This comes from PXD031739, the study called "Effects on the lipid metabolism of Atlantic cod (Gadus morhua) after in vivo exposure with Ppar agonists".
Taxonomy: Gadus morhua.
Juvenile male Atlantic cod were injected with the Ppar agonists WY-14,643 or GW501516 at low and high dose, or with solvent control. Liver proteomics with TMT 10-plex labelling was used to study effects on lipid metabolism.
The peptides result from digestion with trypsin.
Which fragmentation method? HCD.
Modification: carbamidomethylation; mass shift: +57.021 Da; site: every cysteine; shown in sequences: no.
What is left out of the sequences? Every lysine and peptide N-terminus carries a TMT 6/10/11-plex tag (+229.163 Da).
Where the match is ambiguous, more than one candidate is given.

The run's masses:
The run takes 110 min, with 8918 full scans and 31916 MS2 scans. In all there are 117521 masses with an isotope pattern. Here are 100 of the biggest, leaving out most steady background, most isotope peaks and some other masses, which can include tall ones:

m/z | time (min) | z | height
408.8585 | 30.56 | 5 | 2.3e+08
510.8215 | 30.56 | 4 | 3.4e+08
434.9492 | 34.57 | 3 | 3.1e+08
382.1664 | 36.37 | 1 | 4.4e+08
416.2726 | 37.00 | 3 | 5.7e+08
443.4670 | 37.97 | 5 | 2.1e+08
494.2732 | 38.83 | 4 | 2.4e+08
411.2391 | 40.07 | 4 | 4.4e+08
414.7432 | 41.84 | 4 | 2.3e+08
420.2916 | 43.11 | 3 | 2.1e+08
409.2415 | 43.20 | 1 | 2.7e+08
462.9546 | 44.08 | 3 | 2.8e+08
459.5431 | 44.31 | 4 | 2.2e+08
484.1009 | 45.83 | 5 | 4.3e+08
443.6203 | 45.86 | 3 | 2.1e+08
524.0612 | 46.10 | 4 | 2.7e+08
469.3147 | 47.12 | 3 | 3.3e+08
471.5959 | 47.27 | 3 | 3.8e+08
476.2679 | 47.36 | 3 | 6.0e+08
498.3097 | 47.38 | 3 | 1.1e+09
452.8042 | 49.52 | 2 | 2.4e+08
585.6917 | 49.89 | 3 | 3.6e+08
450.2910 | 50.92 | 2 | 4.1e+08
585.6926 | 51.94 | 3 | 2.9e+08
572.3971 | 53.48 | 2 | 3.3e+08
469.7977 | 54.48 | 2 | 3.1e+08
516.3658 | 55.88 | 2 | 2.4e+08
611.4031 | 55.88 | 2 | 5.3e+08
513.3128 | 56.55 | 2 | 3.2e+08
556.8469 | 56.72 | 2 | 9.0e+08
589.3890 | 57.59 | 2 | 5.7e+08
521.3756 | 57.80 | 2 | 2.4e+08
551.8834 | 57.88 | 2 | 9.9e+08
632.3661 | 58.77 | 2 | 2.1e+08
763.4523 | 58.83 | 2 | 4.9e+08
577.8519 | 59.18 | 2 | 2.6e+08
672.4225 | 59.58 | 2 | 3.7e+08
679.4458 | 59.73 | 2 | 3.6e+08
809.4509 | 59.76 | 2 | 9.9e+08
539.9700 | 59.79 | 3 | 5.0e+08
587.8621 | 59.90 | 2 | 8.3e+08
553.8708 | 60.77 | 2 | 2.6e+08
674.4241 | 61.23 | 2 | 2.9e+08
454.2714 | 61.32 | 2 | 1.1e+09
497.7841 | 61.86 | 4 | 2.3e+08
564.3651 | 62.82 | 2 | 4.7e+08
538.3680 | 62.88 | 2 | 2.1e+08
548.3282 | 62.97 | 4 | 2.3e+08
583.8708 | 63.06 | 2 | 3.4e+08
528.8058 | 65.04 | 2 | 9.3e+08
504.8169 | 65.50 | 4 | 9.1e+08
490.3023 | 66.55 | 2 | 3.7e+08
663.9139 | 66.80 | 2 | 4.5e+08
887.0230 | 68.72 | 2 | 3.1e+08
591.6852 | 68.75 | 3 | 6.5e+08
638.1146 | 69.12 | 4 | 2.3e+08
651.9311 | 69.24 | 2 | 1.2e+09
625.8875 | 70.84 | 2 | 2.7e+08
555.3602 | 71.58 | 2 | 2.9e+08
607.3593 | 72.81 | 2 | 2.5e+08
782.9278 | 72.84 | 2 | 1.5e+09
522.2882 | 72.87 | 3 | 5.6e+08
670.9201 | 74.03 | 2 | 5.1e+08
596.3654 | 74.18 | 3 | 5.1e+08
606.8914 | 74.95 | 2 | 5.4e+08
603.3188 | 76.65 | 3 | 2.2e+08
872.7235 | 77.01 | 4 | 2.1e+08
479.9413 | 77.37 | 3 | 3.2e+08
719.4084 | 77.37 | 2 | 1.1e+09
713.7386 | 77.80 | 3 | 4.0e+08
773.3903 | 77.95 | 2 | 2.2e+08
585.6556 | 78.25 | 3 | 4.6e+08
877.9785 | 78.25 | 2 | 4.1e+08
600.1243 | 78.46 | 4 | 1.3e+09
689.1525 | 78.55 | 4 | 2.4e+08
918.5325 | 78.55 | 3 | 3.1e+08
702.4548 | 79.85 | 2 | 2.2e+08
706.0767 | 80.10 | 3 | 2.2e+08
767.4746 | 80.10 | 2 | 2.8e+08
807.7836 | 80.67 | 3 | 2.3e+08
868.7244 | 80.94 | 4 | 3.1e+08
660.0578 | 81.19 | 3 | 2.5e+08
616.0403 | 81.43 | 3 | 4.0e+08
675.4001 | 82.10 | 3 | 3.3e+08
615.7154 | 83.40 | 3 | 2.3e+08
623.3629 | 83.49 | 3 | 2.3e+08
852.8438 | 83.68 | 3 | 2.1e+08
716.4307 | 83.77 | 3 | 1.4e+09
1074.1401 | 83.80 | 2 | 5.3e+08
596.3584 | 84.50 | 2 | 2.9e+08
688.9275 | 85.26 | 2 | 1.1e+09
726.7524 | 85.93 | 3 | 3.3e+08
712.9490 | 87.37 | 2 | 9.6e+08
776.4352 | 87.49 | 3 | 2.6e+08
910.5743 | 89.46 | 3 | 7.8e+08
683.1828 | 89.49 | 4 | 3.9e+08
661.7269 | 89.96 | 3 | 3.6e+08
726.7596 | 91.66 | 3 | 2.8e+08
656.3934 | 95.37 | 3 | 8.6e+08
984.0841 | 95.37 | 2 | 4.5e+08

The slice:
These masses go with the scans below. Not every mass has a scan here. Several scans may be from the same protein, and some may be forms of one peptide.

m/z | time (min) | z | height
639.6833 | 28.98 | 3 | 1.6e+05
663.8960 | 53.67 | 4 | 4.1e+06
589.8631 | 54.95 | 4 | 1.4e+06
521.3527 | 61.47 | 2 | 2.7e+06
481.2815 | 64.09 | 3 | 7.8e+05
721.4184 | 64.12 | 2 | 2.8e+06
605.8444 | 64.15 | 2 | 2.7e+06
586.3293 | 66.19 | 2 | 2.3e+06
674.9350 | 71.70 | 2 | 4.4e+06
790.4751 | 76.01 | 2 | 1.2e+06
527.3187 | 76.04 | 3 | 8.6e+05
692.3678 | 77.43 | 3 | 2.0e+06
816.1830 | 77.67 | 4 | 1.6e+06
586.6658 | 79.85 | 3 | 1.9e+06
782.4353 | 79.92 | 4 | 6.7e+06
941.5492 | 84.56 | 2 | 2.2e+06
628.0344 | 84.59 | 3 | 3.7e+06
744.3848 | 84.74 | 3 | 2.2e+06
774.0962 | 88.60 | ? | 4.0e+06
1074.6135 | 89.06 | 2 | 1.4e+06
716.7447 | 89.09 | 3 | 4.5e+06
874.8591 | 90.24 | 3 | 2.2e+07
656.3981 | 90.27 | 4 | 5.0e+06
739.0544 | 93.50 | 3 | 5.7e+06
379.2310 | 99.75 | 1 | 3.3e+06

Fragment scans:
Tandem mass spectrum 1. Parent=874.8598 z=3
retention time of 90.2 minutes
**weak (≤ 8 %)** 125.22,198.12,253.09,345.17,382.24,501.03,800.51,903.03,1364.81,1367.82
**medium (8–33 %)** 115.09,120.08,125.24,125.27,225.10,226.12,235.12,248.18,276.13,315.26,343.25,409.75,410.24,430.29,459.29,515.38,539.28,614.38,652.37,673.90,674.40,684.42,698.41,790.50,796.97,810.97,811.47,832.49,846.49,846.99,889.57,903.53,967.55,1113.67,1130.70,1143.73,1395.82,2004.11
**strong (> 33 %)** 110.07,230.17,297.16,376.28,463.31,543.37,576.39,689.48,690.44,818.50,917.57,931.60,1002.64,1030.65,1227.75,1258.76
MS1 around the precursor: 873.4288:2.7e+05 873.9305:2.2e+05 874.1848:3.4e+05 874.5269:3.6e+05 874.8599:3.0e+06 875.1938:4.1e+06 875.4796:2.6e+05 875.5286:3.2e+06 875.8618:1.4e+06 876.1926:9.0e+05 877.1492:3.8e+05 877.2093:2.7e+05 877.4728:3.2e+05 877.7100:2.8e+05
Ions assigned: Imm-H at 110.07, Imm-F at 120.08, internal PQ-CO at 198.12, internal DH-CO at 225.10, internal PQ at 226.12, whole tag at 230.17, internal HP at 235.12, internal DH at 253.09, internal FQ at 276.13, internal PQA at 297.16, a1 at 315.26, b1 at 343.25, y1 at 376.28, internal PQAL at 410.24, b2 at 430.29, y2 at 463.31, a3 at 515.38, internal PQALE at 539.28, b3 at 543.37, y3 at 576.39, y9^2+ at 614.38, internal PQALEL at 652.37, y10-H2O^2+ at 673.90, y10-H2O^2+ 13C at 674.40, y4 at 689.48, b4 at 690.44, b10^2+ at 698.41, a5 at 790.50, y12^2+ at 796.97, y5-H2O at 800.51, b12^2+ at 810.97, b12^2+ 13C at 811.47, b5 at 818.50, b13^2+ at 846.49, b13^2+ 13C at 846.99, a6 at 889.57, b14^2+ at 903.03, b14^2+ 13C at 903.53, b6 at 917.57, y6 at 931.60, b15^2+ at 967.55, y7 at 1002.64, b7 at 1030.65, y8-NH3 at 1113.67, y8 at 1130.70, b8 at 1143.73, y9 at 1227.75, b9 at 1258.76, y10 at 1364.81, a10 at 1367.82, b10 at 1395.82
Candidate: LSLFQVLLDHPQALELLSK
Est. probability: 0.99

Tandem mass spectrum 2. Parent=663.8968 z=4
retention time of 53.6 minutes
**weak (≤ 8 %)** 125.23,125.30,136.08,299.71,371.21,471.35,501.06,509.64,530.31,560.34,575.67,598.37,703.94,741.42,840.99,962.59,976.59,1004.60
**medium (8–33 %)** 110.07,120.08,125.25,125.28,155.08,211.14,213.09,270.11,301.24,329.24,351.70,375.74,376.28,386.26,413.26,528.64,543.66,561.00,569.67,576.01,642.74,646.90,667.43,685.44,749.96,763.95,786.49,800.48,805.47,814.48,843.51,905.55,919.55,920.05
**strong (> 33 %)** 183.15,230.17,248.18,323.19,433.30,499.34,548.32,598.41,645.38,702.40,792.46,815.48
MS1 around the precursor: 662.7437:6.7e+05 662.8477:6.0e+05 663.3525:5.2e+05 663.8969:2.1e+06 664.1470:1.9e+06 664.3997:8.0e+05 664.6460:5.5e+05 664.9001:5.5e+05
Ions assigned: Imm-H at 110.07, internal GP at 155.08, internal PI-CO at 183.15, internal PI at 211.14, internal PD at 213.09, whole tag at 230.17, internal GPD at 270.11, a1 at 301.24, y4^2+ at 323.19, b1 at 329.24, y5^2+ at 351.70, y1 at 376.28, b2 at 386.26, y2 at 433.30, a3 at 471.35, b3 at 499.34, b13^3+ at 509.64, y3-H2O at 530.31, y3 at 548.32, b15^3+ at 575.67, b15^3+ 13C at 576.01, b4 at 598.41, y4 at 645.38, b11^2+ at 646.90, b5-H2O at 667.43, b5 at 685.44, y5 at 702.40, b13^2+ at 763.95, b6 at 786.49, b14-H2O^2+ at 805.47, b14^2+ at 814.48, y6 at 815.48, b7 at 843.51, b16^2+ at 919.55, b16^2+ 13C at 920.05, b18^2+ at 1004.60
Candidate: VGLVSTGPPVRPHTPILGPDGK
Est. probability: 0.99

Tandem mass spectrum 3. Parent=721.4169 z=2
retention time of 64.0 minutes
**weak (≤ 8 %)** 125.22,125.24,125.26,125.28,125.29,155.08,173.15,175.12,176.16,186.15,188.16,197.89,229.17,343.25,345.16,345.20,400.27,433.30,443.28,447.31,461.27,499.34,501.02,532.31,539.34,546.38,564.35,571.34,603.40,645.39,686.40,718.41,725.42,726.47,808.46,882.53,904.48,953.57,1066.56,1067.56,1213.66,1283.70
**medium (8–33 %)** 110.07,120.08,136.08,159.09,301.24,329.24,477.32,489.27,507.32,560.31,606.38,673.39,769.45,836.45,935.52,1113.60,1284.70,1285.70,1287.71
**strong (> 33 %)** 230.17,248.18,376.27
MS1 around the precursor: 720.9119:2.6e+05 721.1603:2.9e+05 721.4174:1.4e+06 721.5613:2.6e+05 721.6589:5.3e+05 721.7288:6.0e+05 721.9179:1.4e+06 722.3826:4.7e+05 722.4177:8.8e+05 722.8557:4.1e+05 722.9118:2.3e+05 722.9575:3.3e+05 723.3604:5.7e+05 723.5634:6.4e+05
Ions assigned: Imm-Y at 136.08, whole tag at 230.17, a1 at 301.24, b1 at 329.24, internal CAL at 345.16, y1 at 376.27, a2 at 461.27, b2 at 489.27, y2 at 507.32, a3 at 532.31, b3 at 560.31, y3 at 606.38, a4 at 645.39, b4 at 673.39, y4 at 769.45, a5 at 808.46, b5 at 836.45, y5 at 882.53, b6 at 935.52, y6 at 953.57, b7 at 1066.56, b7 13C at 1067.56, y7 at 1113.60
Candidate: VCALYVMK
Est. probability: 0.99

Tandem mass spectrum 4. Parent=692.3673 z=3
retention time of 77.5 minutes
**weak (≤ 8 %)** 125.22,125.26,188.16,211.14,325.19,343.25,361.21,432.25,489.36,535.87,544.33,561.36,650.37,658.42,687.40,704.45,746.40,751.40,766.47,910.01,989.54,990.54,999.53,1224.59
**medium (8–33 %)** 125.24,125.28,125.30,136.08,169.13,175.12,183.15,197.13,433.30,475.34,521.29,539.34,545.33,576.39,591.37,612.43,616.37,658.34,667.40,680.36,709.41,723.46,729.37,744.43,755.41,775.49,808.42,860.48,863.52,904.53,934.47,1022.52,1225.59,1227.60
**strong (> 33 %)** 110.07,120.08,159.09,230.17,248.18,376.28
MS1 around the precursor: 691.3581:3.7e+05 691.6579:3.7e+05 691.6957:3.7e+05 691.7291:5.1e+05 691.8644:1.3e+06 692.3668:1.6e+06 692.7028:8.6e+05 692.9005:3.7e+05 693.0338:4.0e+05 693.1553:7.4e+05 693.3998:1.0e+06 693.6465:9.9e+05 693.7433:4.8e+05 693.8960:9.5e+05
Ions assigned: Imm-F at 120.08, Imm-Y at 136.08, Imm-W at 159.09, whole tag at 230.17, internal PVQ at 325.19, y1 at 376.28, y2 at 539.34, b4-CH4SO at 616.37, y3-NH3 at 650.37, y3 at 667.40, b4 at 680.36, b5-CH4SO at 687.40, b6-CH4SO at 744.43, b5 at 751.40, y4 at 766.47, b6 at 808.42, y5 at 863.52
Candidate: M[Oxidation]VGFAGWSMPVQYK
Est. probability: 0.98

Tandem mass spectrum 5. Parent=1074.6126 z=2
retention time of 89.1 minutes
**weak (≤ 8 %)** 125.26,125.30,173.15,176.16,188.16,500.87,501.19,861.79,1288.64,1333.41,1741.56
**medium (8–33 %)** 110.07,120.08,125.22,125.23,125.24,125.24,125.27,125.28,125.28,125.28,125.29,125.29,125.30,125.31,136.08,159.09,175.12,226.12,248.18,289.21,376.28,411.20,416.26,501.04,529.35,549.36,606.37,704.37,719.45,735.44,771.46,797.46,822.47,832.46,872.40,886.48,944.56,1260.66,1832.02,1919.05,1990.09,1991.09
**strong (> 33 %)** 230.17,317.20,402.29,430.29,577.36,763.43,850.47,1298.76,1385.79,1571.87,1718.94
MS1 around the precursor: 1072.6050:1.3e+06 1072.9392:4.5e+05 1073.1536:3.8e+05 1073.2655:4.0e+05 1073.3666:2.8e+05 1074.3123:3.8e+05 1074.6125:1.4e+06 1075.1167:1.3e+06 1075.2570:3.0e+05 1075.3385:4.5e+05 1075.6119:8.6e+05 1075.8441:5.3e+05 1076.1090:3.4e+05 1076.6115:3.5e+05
Ions assigned: Imm-F at 120.08, Imm-W at 159.09, y1 at 175.12, internal PQ at 226.12, whole tag at 230.17, a1 at 289.21, b1 at 317.20, a2 at 402.29, internal PQGQ at 411.20, y4 at 416.26, b2 at 430.29, y5 at 529.35, a3 at 549.36, b3 at 577.36, a4 at 735.44, b4 at 763.43, a5 at 822.47, b5-H2O at 832.46, b5 at 850.47, b9 at 1260.66, y12 at 1298.76, y13 at 1385.79, y14 at 1571.87, y15 at 1718.94, y16 at 1832.02
Candidate: SIFWSPQGQFLVLAGLR
Est. probability: 0.99

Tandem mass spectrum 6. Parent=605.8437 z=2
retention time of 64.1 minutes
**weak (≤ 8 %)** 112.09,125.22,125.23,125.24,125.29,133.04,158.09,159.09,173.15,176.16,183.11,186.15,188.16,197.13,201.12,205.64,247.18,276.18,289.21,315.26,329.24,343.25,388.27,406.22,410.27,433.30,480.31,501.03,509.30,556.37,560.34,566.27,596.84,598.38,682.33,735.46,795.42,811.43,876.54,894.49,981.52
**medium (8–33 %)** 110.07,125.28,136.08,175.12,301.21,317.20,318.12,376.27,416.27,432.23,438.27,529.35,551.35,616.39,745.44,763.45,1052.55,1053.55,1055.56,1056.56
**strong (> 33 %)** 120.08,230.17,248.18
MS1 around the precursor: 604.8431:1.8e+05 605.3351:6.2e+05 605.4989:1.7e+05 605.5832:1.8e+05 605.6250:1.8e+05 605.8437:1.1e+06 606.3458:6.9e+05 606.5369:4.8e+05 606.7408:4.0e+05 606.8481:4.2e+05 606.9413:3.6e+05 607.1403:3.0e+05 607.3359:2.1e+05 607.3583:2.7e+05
Ions assigned: Imm-R-NH3 at 112.09, Imm-F at 120.08, Imm-C(cam) at 133.04, y1-NH3 at 158.09, y1 at 175.12, whole tag at 230.17, a1 at 289.21, b1 at 317.20, y2-NH3 at 318.12, a2 at 388.27, b2 at 416.27, b3 at 529.35, prec-H2O^2+ at 596.84, b4-H2O at 598.38, b4 at 616.39, y5 at 682.33, a5 at 735.46, b5-H2O at 745.44, b5 at 763.45, y6 at 795.42, b6 at 876.54, y7 at 894.49
Candidate: SVISFICR
Est. probability: 0.99

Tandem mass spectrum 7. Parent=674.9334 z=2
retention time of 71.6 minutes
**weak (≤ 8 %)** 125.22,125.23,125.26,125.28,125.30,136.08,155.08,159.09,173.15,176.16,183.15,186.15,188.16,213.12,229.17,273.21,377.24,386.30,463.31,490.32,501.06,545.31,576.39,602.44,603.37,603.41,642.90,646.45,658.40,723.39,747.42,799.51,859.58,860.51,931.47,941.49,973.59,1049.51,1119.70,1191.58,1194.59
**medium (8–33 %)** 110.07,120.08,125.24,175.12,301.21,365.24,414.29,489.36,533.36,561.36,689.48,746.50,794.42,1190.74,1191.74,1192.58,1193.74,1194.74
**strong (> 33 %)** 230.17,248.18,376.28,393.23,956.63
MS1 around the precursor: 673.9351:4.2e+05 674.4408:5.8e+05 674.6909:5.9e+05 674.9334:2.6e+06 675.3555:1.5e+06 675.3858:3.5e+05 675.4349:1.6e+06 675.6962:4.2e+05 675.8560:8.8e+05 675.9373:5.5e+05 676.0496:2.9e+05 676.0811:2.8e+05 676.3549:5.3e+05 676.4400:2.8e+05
Ions assigned: Imm-Y at 136.08, whole tag at 230.17, a1 at 365.24, y1 at 376.28, b1 at 393.23, y2 at 489.36, y3 at 602.44, b3 at 603.37, y4 at 689.48, y5 at 746.50, b5 at 747.42, y6 at 859.58, b6 at 860.51, y7 at 956.63, b7 at 973.59
Candidate: YPLGSLLK
Est. probability: 0.99

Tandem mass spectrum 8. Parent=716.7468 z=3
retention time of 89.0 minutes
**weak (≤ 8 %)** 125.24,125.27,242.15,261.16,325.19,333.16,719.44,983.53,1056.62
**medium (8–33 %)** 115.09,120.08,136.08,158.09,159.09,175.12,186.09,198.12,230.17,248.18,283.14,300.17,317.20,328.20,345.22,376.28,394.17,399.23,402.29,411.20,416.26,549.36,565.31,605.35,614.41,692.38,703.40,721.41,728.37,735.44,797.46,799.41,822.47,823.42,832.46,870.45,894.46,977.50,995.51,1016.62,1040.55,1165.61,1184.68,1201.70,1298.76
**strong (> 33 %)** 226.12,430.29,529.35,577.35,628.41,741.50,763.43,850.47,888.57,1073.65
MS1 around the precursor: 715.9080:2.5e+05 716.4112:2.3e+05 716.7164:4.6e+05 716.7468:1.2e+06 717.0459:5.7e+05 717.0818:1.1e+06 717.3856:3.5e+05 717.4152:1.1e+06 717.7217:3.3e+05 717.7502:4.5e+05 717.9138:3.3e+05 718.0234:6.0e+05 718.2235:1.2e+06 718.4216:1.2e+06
Same neutral mass as scan 5, in a different charge state and at about the same time. The peaks in common include that scan's b2, b3, b4, b5, y1, y4, y5 and y12.
Ions assigned: Imm-F at 120.08, y1-NH3 at 158.09, Imm-W at 159.09, y1 at 175.12, internal QG at 186.09, internal PQ-CO at 198.12, internal PQ at 226.12, whole tag at 230.17, internal LAG at 242.15, internal IF at 261.16, internal PQG at 283.14, b1 at 317.20, y3-NH3 at 328.20, internal GQF at 333.16, y3 at 345.22, y4-NH3 at 399.23, a2 at 402.29, internal PQGQ at 411.20, y4 at 416.26, b2 at 430.29, y5 at 529.35, a3 at 549.36, b3 at 577.35, y6 at 628.41, a4 at 735.44, y7 at 741.50, b4 at 763.43, a5 at 822.47, b5-H2O at 832.46, b5 at 850.47, y8 at 888.57, y9 at 1016.62, y10-NH3 at 1056.62, y10 at 1073.65, y11-NH3 at 1184.68, y11 at 1201.70, y12 at 1298.76
Candidate: SIFWSPQGQFLVLAGLR
Est. probability: 0.99

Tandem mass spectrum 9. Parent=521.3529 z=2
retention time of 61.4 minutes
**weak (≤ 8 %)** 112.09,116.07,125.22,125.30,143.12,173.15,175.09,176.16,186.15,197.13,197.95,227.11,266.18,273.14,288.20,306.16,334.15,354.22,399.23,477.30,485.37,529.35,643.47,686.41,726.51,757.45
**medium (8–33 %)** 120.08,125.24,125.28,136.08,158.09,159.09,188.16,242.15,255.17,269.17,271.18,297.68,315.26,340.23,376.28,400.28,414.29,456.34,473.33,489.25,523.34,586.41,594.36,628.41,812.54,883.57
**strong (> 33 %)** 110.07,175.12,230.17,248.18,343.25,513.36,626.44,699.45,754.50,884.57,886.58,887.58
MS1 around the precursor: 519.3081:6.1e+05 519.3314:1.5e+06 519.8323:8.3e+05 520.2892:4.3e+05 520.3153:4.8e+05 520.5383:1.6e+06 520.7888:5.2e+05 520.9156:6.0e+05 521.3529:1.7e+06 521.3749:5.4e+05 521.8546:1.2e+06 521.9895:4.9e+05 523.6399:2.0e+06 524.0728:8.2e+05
Ions assigned: Imm-R-NH3 at 112.09, y1-NH3 at 158.09, y1 at 175.12, whole tag at 230.17, y2-NH3 at 271.18, y2 at 288.20, a1 at 315.26, b1 at 343.25, y3-NH3 at 399.23, b2 at 414.29, a3 at 485.37, b3 at 513.36, y4 at 529.35, b4 at 626.44, y5 at 628.41, y6 at 699.45, a5 at 726.51, b5 at 754.50
Candidate: LAVLQIR
Est. probability: 0.99

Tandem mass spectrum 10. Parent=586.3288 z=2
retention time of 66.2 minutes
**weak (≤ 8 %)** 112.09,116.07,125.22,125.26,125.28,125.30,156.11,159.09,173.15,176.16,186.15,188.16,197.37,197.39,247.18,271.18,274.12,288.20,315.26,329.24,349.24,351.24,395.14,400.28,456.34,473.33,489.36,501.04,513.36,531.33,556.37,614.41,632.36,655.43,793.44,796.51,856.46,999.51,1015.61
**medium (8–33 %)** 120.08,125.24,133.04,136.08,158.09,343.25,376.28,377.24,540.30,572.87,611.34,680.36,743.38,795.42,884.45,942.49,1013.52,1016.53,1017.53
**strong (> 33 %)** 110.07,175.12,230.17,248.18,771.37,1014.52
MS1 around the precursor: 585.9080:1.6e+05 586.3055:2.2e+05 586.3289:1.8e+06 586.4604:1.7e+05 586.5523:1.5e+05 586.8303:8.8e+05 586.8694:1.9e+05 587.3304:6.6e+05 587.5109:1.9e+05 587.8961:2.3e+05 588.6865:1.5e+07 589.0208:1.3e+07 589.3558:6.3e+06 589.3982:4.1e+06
Ions assigned: Imm-R-NH3 at 112.09, Imm-F at 120.08, Imm-C(cam) at 133.04, Imm-Y at 136.08, y1-NH3 at 158.09, y1 at 175.12, whole tag at 230.17, y2-NH3 at 271.18, y2 at 288.20, a1 at 349.24, b1 at 377.24, internal YAC at 395.14, b2 at 540.30, b3 at 611.34, y5 at 632.36, a4 at 743.38, b4 at 771.37, y6 at 795.42, a5 at 856.46, b5 at 884.45
Candidate: FYACLLR
Est. probability: 0.99

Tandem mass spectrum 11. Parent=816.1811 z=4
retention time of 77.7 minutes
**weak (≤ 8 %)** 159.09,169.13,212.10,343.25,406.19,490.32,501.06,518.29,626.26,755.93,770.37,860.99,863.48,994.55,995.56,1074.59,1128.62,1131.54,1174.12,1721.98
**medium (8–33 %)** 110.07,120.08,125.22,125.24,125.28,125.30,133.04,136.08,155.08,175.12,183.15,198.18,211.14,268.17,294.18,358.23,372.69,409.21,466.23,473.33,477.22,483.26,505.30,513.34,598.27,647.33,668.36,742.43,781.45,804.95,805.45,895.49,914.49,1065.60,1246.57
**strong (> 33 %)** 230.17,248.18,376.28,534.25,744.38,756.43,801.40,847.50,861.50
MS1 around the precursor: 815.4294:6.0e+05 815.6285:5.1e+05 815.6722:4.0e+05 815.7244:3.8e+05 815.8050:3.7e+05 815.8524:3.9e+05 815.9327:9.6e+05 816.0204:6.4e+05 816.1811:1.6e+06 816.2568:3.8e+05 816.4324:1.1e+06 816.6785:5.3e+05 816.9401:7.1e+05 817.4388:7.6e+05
Ions assigned: Imm-F at 120.08, Imm-C(cam) at 133.04, Imm-Y at 136.08, internal GP at 155.08, y1 at 175.12, internal PL-CO at 183.15, internal PL at 211.14, whole tag at 230.17, internal LGP at 268.17, internal PPV at 294.18, b1 at 358.23, y7^2+ at 372.69, y3 at 406.19, internal PPVD at 409.21, internal PPVDG at 466.23, y4 at 477.22, b2 at 505.30, internal CK at 518.29, y5 at 534.25, internal PPVDGC at 626.26, y6 at 647.33, b3 at 668.36, y7 at 744.38, b8^2+ at 756.43, y15^2+ at 770.37, b4 at 781.45, y8 at 801.40, b9^2+ at 804.95, b9^2+ 13C at 805.45, b10^2+ at 861.50, b5 at 895.49, y9 at 914.49, b6 at 994.55, b6 13C at 995.56, b14^2+ at 1065.60, y11 at 1131.54, b16^2+ at 1174.12, y12 at 1246.57, b10 at 1721.98
Candidate: QFYINVCKPLPPVDGCLGPLGACAR isolated at M+1
Est. probability: 0.99

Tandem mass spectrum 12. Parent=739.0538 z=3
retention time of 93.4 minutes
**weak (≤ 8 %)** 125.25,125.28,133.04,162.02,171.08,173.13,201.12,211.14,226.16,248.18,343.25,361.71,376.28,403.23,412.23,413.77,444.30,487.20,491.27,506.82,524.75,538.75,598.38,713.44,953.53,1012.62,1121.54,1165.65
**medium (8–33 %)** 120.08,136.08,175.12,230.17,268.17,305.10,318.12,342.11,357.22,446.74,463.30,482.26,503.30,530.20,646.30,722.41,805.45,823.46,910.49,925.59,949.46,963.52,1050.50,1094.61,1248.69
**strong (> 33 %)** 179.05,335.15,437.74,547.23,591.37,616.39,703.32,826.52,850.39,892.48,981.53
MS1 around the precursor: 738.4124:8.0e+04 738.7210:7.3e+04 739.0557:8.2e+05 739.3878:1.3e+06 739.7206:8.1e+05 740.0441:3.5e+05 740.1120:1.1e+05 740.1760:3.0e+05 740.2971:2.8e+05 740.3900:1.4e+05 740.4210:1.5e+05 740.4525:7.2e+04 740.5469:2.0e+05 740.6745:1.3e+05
Ions assigned: Imm-F at 120.08, Imm-C(cam) at 133.04, internal TV-CO at 173.13, y1 at 175.12, internal TV at 201.12, whole tag at 230.17, y2-NH3 at 318.12, y2 at 335.15, b1 at 343.25, b2 at 444.30, y4-NH3 at 530.20, y4 at 547.23, b3 at 591.37, y5 at 646.30, y6 at 703.32, b4 at 722.41, b5-H2O at 805.45, b5 at 823.46, y7 at 850.39, b6-H2O at 892.48, b6 at 910.49, y8 at 949.46, a7 at 953.53, b7-H2O at 963.52, b7 at 981.53, y9 at 1050.50, b8 at 1094.61, y10 at 1121.54, b9 at 1165.65, b10-H2O at 1248.69
Candidate: LTFMTSALATVFGVPDCR
Est. probability: 0.99

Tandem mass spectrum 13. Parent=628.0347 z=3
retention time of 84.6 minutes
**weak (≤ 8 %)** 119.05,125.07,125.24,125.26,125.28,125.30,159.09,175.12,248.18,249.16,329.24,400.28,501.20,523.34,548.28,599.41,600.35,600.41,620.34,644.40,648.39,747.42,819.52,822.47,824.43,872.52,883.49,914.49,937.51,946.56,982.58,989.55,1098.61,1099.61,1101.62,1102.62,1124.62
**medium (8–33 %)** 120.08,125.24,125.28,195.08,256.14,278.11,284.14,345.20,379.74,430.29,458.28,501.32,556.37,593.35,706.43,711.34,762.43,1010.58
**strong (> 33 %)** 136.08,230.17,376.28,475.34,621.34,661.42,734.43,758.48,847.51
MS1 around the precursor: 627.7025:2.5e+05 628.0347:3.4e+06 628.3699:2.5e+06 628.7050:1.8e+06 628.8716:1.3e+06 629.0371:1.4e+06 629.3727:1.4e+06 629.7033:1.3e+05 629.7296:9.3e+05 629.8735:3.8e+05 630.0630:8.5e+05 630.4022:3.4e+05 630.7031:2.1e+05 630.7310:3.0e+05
Ions assigned: Imm-Y at 136.08, Imm-W at 159.09, whole tag at 230.17, internal PW-CO at 256.14, internal YN at 278.11, internal PW at 284.14, b1 at 345.20, y1 at 376.28, y4^2+ at 379.74, a2 at 430.29, b2 at 458.28, y2 at 475.34, a3 at 593.35, b3 at 621.34, y3-NH3 at 644.40, y3 at 661.42, a4 at 706.43, b4 at 734.43, y4 at 758.48, a5 at 819.52, b5 at 847.51, y5 at 872.52, a6 at 982.58, b6 at 1010.58, b7 at 1124.62
Candidate: DLYILYNPWVK
Est. probability: 0.99

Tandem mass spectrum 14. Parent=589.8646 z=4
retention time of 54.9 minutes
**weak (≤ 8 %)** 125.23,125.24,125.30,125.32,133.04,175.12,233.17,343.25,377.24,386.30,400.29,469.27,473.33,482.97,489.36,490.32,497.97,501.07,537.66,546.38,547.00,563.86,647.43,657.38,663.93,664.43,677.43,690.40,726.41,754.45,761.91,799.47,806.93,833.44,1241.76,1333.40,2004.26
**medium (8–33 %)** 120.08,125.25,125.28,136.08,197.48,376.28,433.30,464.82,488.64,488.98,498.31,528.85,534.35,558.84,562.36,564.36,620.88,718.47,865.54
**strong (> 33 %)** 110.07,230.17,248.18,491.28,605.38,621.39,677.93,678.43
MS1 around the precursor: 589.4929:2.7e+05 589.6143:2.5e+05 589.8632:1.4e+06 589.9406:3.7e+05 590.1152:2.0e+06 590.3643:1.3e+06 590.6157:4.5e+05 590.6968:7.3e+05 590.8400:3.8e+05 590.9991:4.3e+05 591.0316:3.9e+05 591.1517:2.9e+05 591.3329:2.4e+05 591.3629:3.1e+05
Ions assigned: Imm-H at 110.07, Imm-F at 120.08, whole tag at 230.17, y1 at 376.28, b3^2+ at 400.29, y2 at 433.30, b4^2+ at 464.82, b9^3+ at 497.97, b9^3+ 13C at 498.31, b5^2+ at 528.85, y3 at 534.35, b10^3+ at 547.00, b6^2+ at 564.36, y4 at 605.38, b7^2+ at 621.39, b8^2+ at 677.93, b8^2+ 13C at 678.43, y5 at 718.47, y6 at 865.54, b7 at 1241.76
Candidate: KLVEQANLHFIATGK
Est. probability: 0.99

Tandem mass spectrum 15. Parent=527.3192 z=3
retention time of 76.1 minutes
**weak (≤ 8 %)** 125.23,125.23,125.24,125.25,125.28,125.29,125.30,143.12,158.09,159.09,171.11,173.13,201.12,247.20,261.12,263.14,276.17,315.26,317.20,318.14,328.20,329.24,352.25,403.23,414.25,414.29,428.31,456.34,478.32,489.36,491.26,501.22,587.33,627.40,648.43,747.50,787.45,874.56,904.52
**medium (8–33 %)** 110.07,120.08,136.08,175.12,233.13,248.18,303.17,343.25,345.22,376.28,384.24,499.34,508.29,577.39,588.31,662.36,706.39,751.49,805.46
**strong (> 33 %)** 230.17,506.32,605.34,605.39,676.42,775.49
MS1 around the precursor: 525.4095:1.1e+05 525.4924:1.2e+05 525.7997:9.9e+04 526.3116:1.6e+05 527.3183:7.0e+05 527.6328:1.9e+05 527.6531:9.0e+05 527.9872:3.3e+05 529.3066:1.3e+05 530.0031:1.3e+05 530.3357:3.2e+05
Ions assigned: Imm-Y at 136.08, internal VA-CO at 143.12, y1-NH3 at 158.09, internal VA at 171.11, internal VT-CO at 173.13, y1 at 175.12, internal VT at 201.12, whole tag at 230.17, internal PY-CO at 233.13, internal PY at 261.12, internal YV at 263.14, y5^2+ at 303.17, a1 at 315.26, internal PYG at 318.14, y3-NH3 at 328.20, b1 at 343.25, y3 at 345.22, y7^2+ at 403.23, a2 at 478.32, y4-NH3 at 491.26, b2 at 506.32, y4 at 508.29, a3 at 577.39, y5-NH3 at 588.31, y5 at 605.34, b3 at 605.39, a4 at 648.43, b4 at 676.42, y6 at 706.39, a5 at 747.50, b5 at 775.49, y7-H2O at 787.45, y7 at 805.46, b6 at 874.56, y8 at 904.52
Candidate: LYVAVVTPYGIR
Est. probability: 0.99

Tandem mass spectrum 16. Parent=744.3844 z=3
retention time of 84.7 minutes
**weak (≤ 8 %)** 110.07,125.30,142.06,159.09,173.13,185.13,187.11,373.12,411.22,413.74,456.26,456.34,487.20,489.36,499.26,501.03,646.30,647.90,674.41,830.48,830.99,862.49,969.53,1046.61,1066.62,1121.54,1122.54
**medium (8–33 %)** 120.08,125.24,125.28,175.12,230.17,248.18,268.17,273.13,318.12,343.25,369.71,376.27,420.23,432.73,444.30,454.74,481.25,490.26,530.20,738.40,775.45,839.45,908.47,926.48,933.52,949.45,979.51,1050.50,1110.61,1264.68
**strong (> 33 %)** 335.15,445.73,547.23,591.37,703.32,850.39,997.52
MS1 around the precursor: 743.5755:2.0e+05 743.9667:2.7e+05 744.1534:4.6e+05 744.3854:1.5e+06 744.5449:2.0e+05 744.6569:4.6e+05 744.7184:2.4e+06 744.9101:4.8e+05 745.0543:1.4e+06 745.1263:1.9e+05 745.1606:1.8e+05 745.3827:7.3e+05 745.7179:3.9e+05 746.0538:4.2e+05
Against scan 12, the neutral mass is about 15.99 Da heavier. The peaks in common include that scan's y2, y4, y5, y6, y7, y8, y9 and y10. Moved by the same mass: scan 12's b4 to 738.40, b5 to 839.45, b6 to 926.48, b7 to 997.52, b8 to 1110.61.
Ions assigned: Imm-F at 120.08, y1 at 175.12, internal AL at 185.13, whole tag at 230.17, y2-NH3 at 318.12, y2 at 335.15, b1 at 343.25, internal PDC at 373.12, b2 at 444.30, y4-NH3 at 530.20, y4 at 547.23, b3 at 591.37, y5 at 646.30, b4-CH4SO at 674.41, y6 at 703.32, b4 at 738.40, b5-CH4SO at 775.45, b5 at 839.45, y7 at 850.39, b6-CH4SO at 862.49, b6-H2O at 908.47, b6 at 926.48, b7-CH4SO at 933.52, y8 at 949.45, a7 at 969.53, b7-H2O at 979.51, b7 at 997.52, b8-CH4SO at 1046.61, y9 at 1050.50, b8 at 1110.61, y10 at 1121.54, y10 13C at 1122.54, b10-H2O at 1264.68
Candidate: LTFM[Oxidation]TSALATVFGVPDCR
Est. probability: 0.99

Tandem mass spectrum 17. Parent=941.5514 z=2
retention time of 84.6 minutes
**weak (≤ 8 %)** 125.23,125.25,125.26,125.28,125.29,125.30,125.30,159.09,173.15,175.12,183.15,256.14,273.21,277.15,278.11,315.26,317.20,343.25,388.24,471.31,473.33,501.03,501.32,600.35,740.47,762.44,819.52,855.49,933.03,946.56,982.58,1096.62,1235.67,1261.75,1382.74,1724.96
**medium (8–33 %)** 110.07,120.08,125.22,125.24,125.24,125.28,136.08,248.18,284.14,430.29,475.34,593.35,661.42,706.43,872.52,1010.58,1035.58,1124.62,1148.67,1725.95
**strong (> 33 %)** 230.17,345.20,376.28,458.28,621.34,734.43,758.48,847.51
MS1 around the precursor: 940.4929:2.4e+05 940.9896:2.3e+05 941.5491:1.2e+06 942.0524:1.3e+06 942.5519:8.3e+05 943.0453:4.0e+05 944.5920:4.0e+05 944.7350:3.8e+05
The same neutral mass as scan 13, at another charge and at about the same time. Shared peaks include that scan's b5, b6, b7, y1, y2, y3, y4 and y5.
Ions assigned: Imm-Y at 136.08, Imm-W at 159.09, whole tag at 230.17, internal PW-CO at 256.14, internal LY at 277.15, internal YN at 278.11, internal PW at 284.14, a1 at 317.20, b1 at 345.20, y1 at 376.28, a2 at 430.29, b2 at 458.28, y2 at 475.34, a3 at 593.35, b3 at 621.34, y3 at 661.42, a4 at 706.43, b4 at 734.43, y4-H2O at 740.47, y4 at 758.48, a5 at 819.52, b5 at 847.51, y5-NH3 at 855.49, y5 at 872.52, prec-NH3^2+ at 933.03, a6 at 982.58, b6 at 1010.58, y6 at 1035.58, a7 at 1096.62, b7 at 1124.62, y7 at 1148.67, y8 at 1261.75
Candidate: DLYILYNPWVK
Est. probability: 0.99

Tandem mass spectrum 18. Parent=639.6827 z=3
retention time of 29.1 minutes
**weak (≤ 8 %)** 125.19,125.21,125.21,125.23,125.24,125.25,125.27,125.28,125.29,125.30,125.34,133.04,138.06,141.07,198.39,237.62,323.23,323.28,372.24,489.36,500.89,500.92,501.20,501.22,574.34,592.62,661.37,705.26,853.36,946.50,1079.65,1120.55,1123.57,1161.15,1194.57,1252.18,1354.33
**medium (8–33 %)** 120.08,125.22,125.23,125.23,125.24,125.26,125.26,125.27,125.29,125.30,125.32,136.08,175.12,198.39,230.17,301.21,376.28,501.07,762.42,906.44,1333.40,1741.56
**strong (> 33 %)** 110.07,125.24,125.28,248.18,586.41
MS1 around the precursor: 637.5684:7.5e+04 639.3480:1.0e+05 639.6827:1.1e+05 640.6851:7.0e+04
Ions assigned: Imm-H at 110.07, Imm-C(cam) at 133.04, whole tag at 230.17, y1 at 376.28, y2 at 489.36, b4 at 574.34, y3 at 586.41, b5 at 661.37, b6 at 762.42, b8 at 946.50
Candidate: SSIGSTPSCSHPIK isolated at M+1
Est. probability: 0.99

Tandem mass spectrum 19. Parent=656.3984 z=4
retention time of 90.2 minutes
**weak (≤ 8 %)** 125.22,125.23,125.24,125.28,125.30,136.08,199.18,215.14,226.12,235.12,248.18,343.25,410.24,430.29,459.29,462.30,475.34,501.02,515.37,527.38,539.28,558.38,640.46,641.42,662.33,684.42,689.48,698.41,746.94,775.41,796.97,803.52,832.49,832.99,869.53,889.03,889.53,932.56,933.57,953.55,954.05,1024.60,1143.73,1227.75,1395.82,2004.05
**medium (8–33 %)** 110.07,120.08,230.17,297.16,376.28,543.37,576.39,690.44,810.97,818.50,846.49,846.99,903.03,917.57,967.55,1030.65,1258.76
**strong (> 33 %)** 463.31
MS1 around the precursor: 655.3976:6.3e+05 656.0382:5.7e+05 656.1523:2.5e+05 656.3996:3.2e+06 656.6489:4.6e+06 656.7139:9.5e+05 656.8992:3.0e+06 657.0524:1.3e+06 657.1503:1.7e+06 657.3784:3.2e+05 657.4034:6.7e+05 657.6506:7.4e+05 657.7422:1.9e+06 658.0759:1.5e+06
Same neutral mass as scan 1, at another charge and at about the same time. The peaks in common include scan 1's b14^2+, b15^2+, y1, y2, y3, y4, y9 and y12^2+.
Ions assigned: Imm-H at 110.07, Imm-F at 120.08, internal PQ at 226.12, whole tag at 230.17, internal HP at 235.12, internal PQA at 297.16, b1 at 343.25, y1 at 376.28, internal PQAL at 410.24, b2 at 430.29, y2 at 463.31, a3 at 515.37, internal PQALE at 539.28, b3 at 543.37, y3-H2O at 558.38, y3 at 576.39, y4 at 689.48, b4 at 690.44, b10^2+ at 698.41, b11^2+ at 746.94, y12^2+ at 796.97, b12^2+ at 810.97, b5 at 818.50, b13^2+ at 846.49, b13^2+ 13C at 846.99, b14^2+ at 903.03, b6 at 917.57, b15^2+ at 967.55, b7 at 1030.65, b8 at 1143.73, y9 at 1227.75, b9 at 1258.76, b10 at 1395.82
Candidate: LSLFQVLLDHPQALELLSK
Est. probability: 0.99

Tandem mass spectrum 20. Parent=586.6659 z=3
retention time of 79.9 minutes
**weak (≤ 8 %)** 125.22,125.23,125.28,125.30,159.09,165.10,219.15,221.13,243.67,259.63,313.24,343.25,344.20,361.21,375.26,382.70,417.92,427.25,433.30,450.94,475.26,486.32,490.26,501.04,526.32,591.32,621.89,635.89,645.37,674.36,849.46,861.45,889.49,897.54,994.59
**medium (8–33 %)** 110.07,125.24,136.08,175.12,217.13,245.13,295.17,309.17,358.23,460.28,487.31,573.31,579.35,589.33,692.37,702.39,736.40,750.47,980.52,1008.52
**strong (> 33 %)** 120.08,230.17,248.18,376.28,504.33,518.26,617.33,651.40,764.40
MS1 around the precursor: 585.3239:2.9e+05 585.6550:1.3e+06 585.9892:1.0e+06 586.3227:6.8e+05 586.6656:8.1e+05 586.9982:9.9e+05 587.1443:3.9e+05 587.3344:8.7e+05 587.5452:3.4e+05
Ions assigned: Imm-F at 120.08, internal FP-CO at 217.13, whole tag at 230.17, internal FP at 245.13, internal VFP at 344.20, b1 at 358.23, y1 at 376.28, y2-H2O at 486.32, y2-NH3 at 487.31, a2 at 490.26, y2 at 504.33, b2 at 518.26, a3 at 589.33, b3 at 617.33, y3 at 651.40, y9-NH3^2+ at 692.37, a4 at 736.40, y4 at 750.47, b4 at 764.40, b5 at 861.45, y5 at 897.54, a6 at 980.52, y6 at 994.59, b6 at 1008.52
Candidate: QCVFPFVFQK
Est. probability: 0.99

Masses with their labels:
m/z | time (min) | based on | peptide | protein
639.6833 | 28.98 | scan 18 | SSIGSTPSCSHPIK isolated at M+1 | D-serine dehydratase-like domain-containing protein (A0A8C5F4R7)
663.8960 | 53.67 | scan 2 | VGLVSTGPPVRPHTPILGPDGK | amt
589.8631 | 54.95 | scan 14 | KLVEQANLHFIATGK | Coagulation factor XIII, A1 polypeptide b (A0A8C5B796)
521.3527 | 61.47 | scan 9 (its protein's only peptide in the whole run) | LAVLQIR | Proteasome assembly chaperone 2 (A0A8C4YZ25) (rests on one peptide)
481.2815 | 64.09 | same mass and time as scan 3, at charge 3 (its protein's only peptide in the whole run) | VCALYVMK | mlec (rests on one peptide)
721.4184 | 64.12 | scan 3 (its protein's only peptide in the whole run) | VCALYVMK | mlec (rests on one peptide)
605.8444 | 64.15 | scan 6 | SVISFICR | igf2r
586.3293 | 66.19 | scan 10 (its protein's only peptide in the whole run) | FYACLLR | ndufb9 (rests on one peptide)
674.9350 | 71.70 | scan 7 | YPLGSLLK | D-serine dehydratase-like domain-containing protein (A0A8C5F4R7)
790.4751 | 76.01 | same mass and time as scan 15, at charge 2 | LYVAVVTPYGIR | Coagulation factor XIII, A1 polypeptide b (A0A8C5B796)
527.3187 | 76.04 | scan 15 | LYVAVVTPYGIR | Coagulation factor XIII, A1 polypeptide b (A0A8C5B796)
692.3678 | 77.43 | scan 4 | M[Oxidation]VGFAGWSMPVQYK | amt
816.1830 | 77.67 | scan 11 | QFYINVCKPLPPVDGCLGPLGACAR isolated at M+1 | igf2r
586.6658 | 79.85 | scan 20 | QCVFPFVFQK | igf2r
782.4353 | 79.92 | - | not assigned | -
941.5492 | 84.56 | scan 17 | DLYILYNPWVK | Coagulation factor XIII, A1 polypeptide b (A0A8C5B796)
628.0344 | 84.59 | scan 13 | DLYILYNPWVK | Coagulation factor XIII, A1 polypeptide b (A0A8C5B796)
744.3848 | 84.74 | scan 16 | LTFM[Oxidation]TSALATVFGVPDCR | amt
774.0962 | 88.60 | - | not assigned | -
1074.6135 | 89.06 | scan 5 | SIFWSPQGQFLVLAGLR | EIF3B
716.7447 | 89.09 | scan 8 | SIFWSPQGQFLVLAGLR | EIF3B
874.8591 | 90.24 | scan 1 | LSLFQVLLDHPQALELLSK | D-serine dehydratase-like domain-containing protein (A0A8C5F4R7)
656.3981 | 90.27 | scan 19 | LSLFQVLLDHPQALELLSK | D-serine dehydratase-like domain-containing protein (A0A8C5F4R7)
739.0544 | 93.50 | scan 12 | LTFMTSALATVFGVPDCR | amt
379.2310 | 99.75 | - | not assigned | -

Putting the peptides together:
- Scans 1, 7, 18 and 19: 3 peptides of D-serine dehydratase-like domain-containing protein (A0A8C5F4R7). These scans cover residues 103-121, 181-194 and 297-304 of its 338 residues.
- Scans 2, 4, 12 and 16: 3 peptides of Aminomethyltransferase (amt, A0A8C5FTS6). These scans cover residues 62-75, 215-232 and 334-355 of its 416 residues.
- Scans 6, 11 and 20: 3 peptides of Insulin-like growth factor 2 receptor (igf2r, A0A8C5CJQ4). These scans cover residues 1108-1132, 1607-1614 and 1910-1919 of its 2534 residues.
- Scans 13, 14, 15 and 17: 3 peptides of Coagulation factor XIII, A1 polypeptide b (A0A8C5B796). These scans cover residues 184-195, 204-214 and 643-657 of its 773 residues.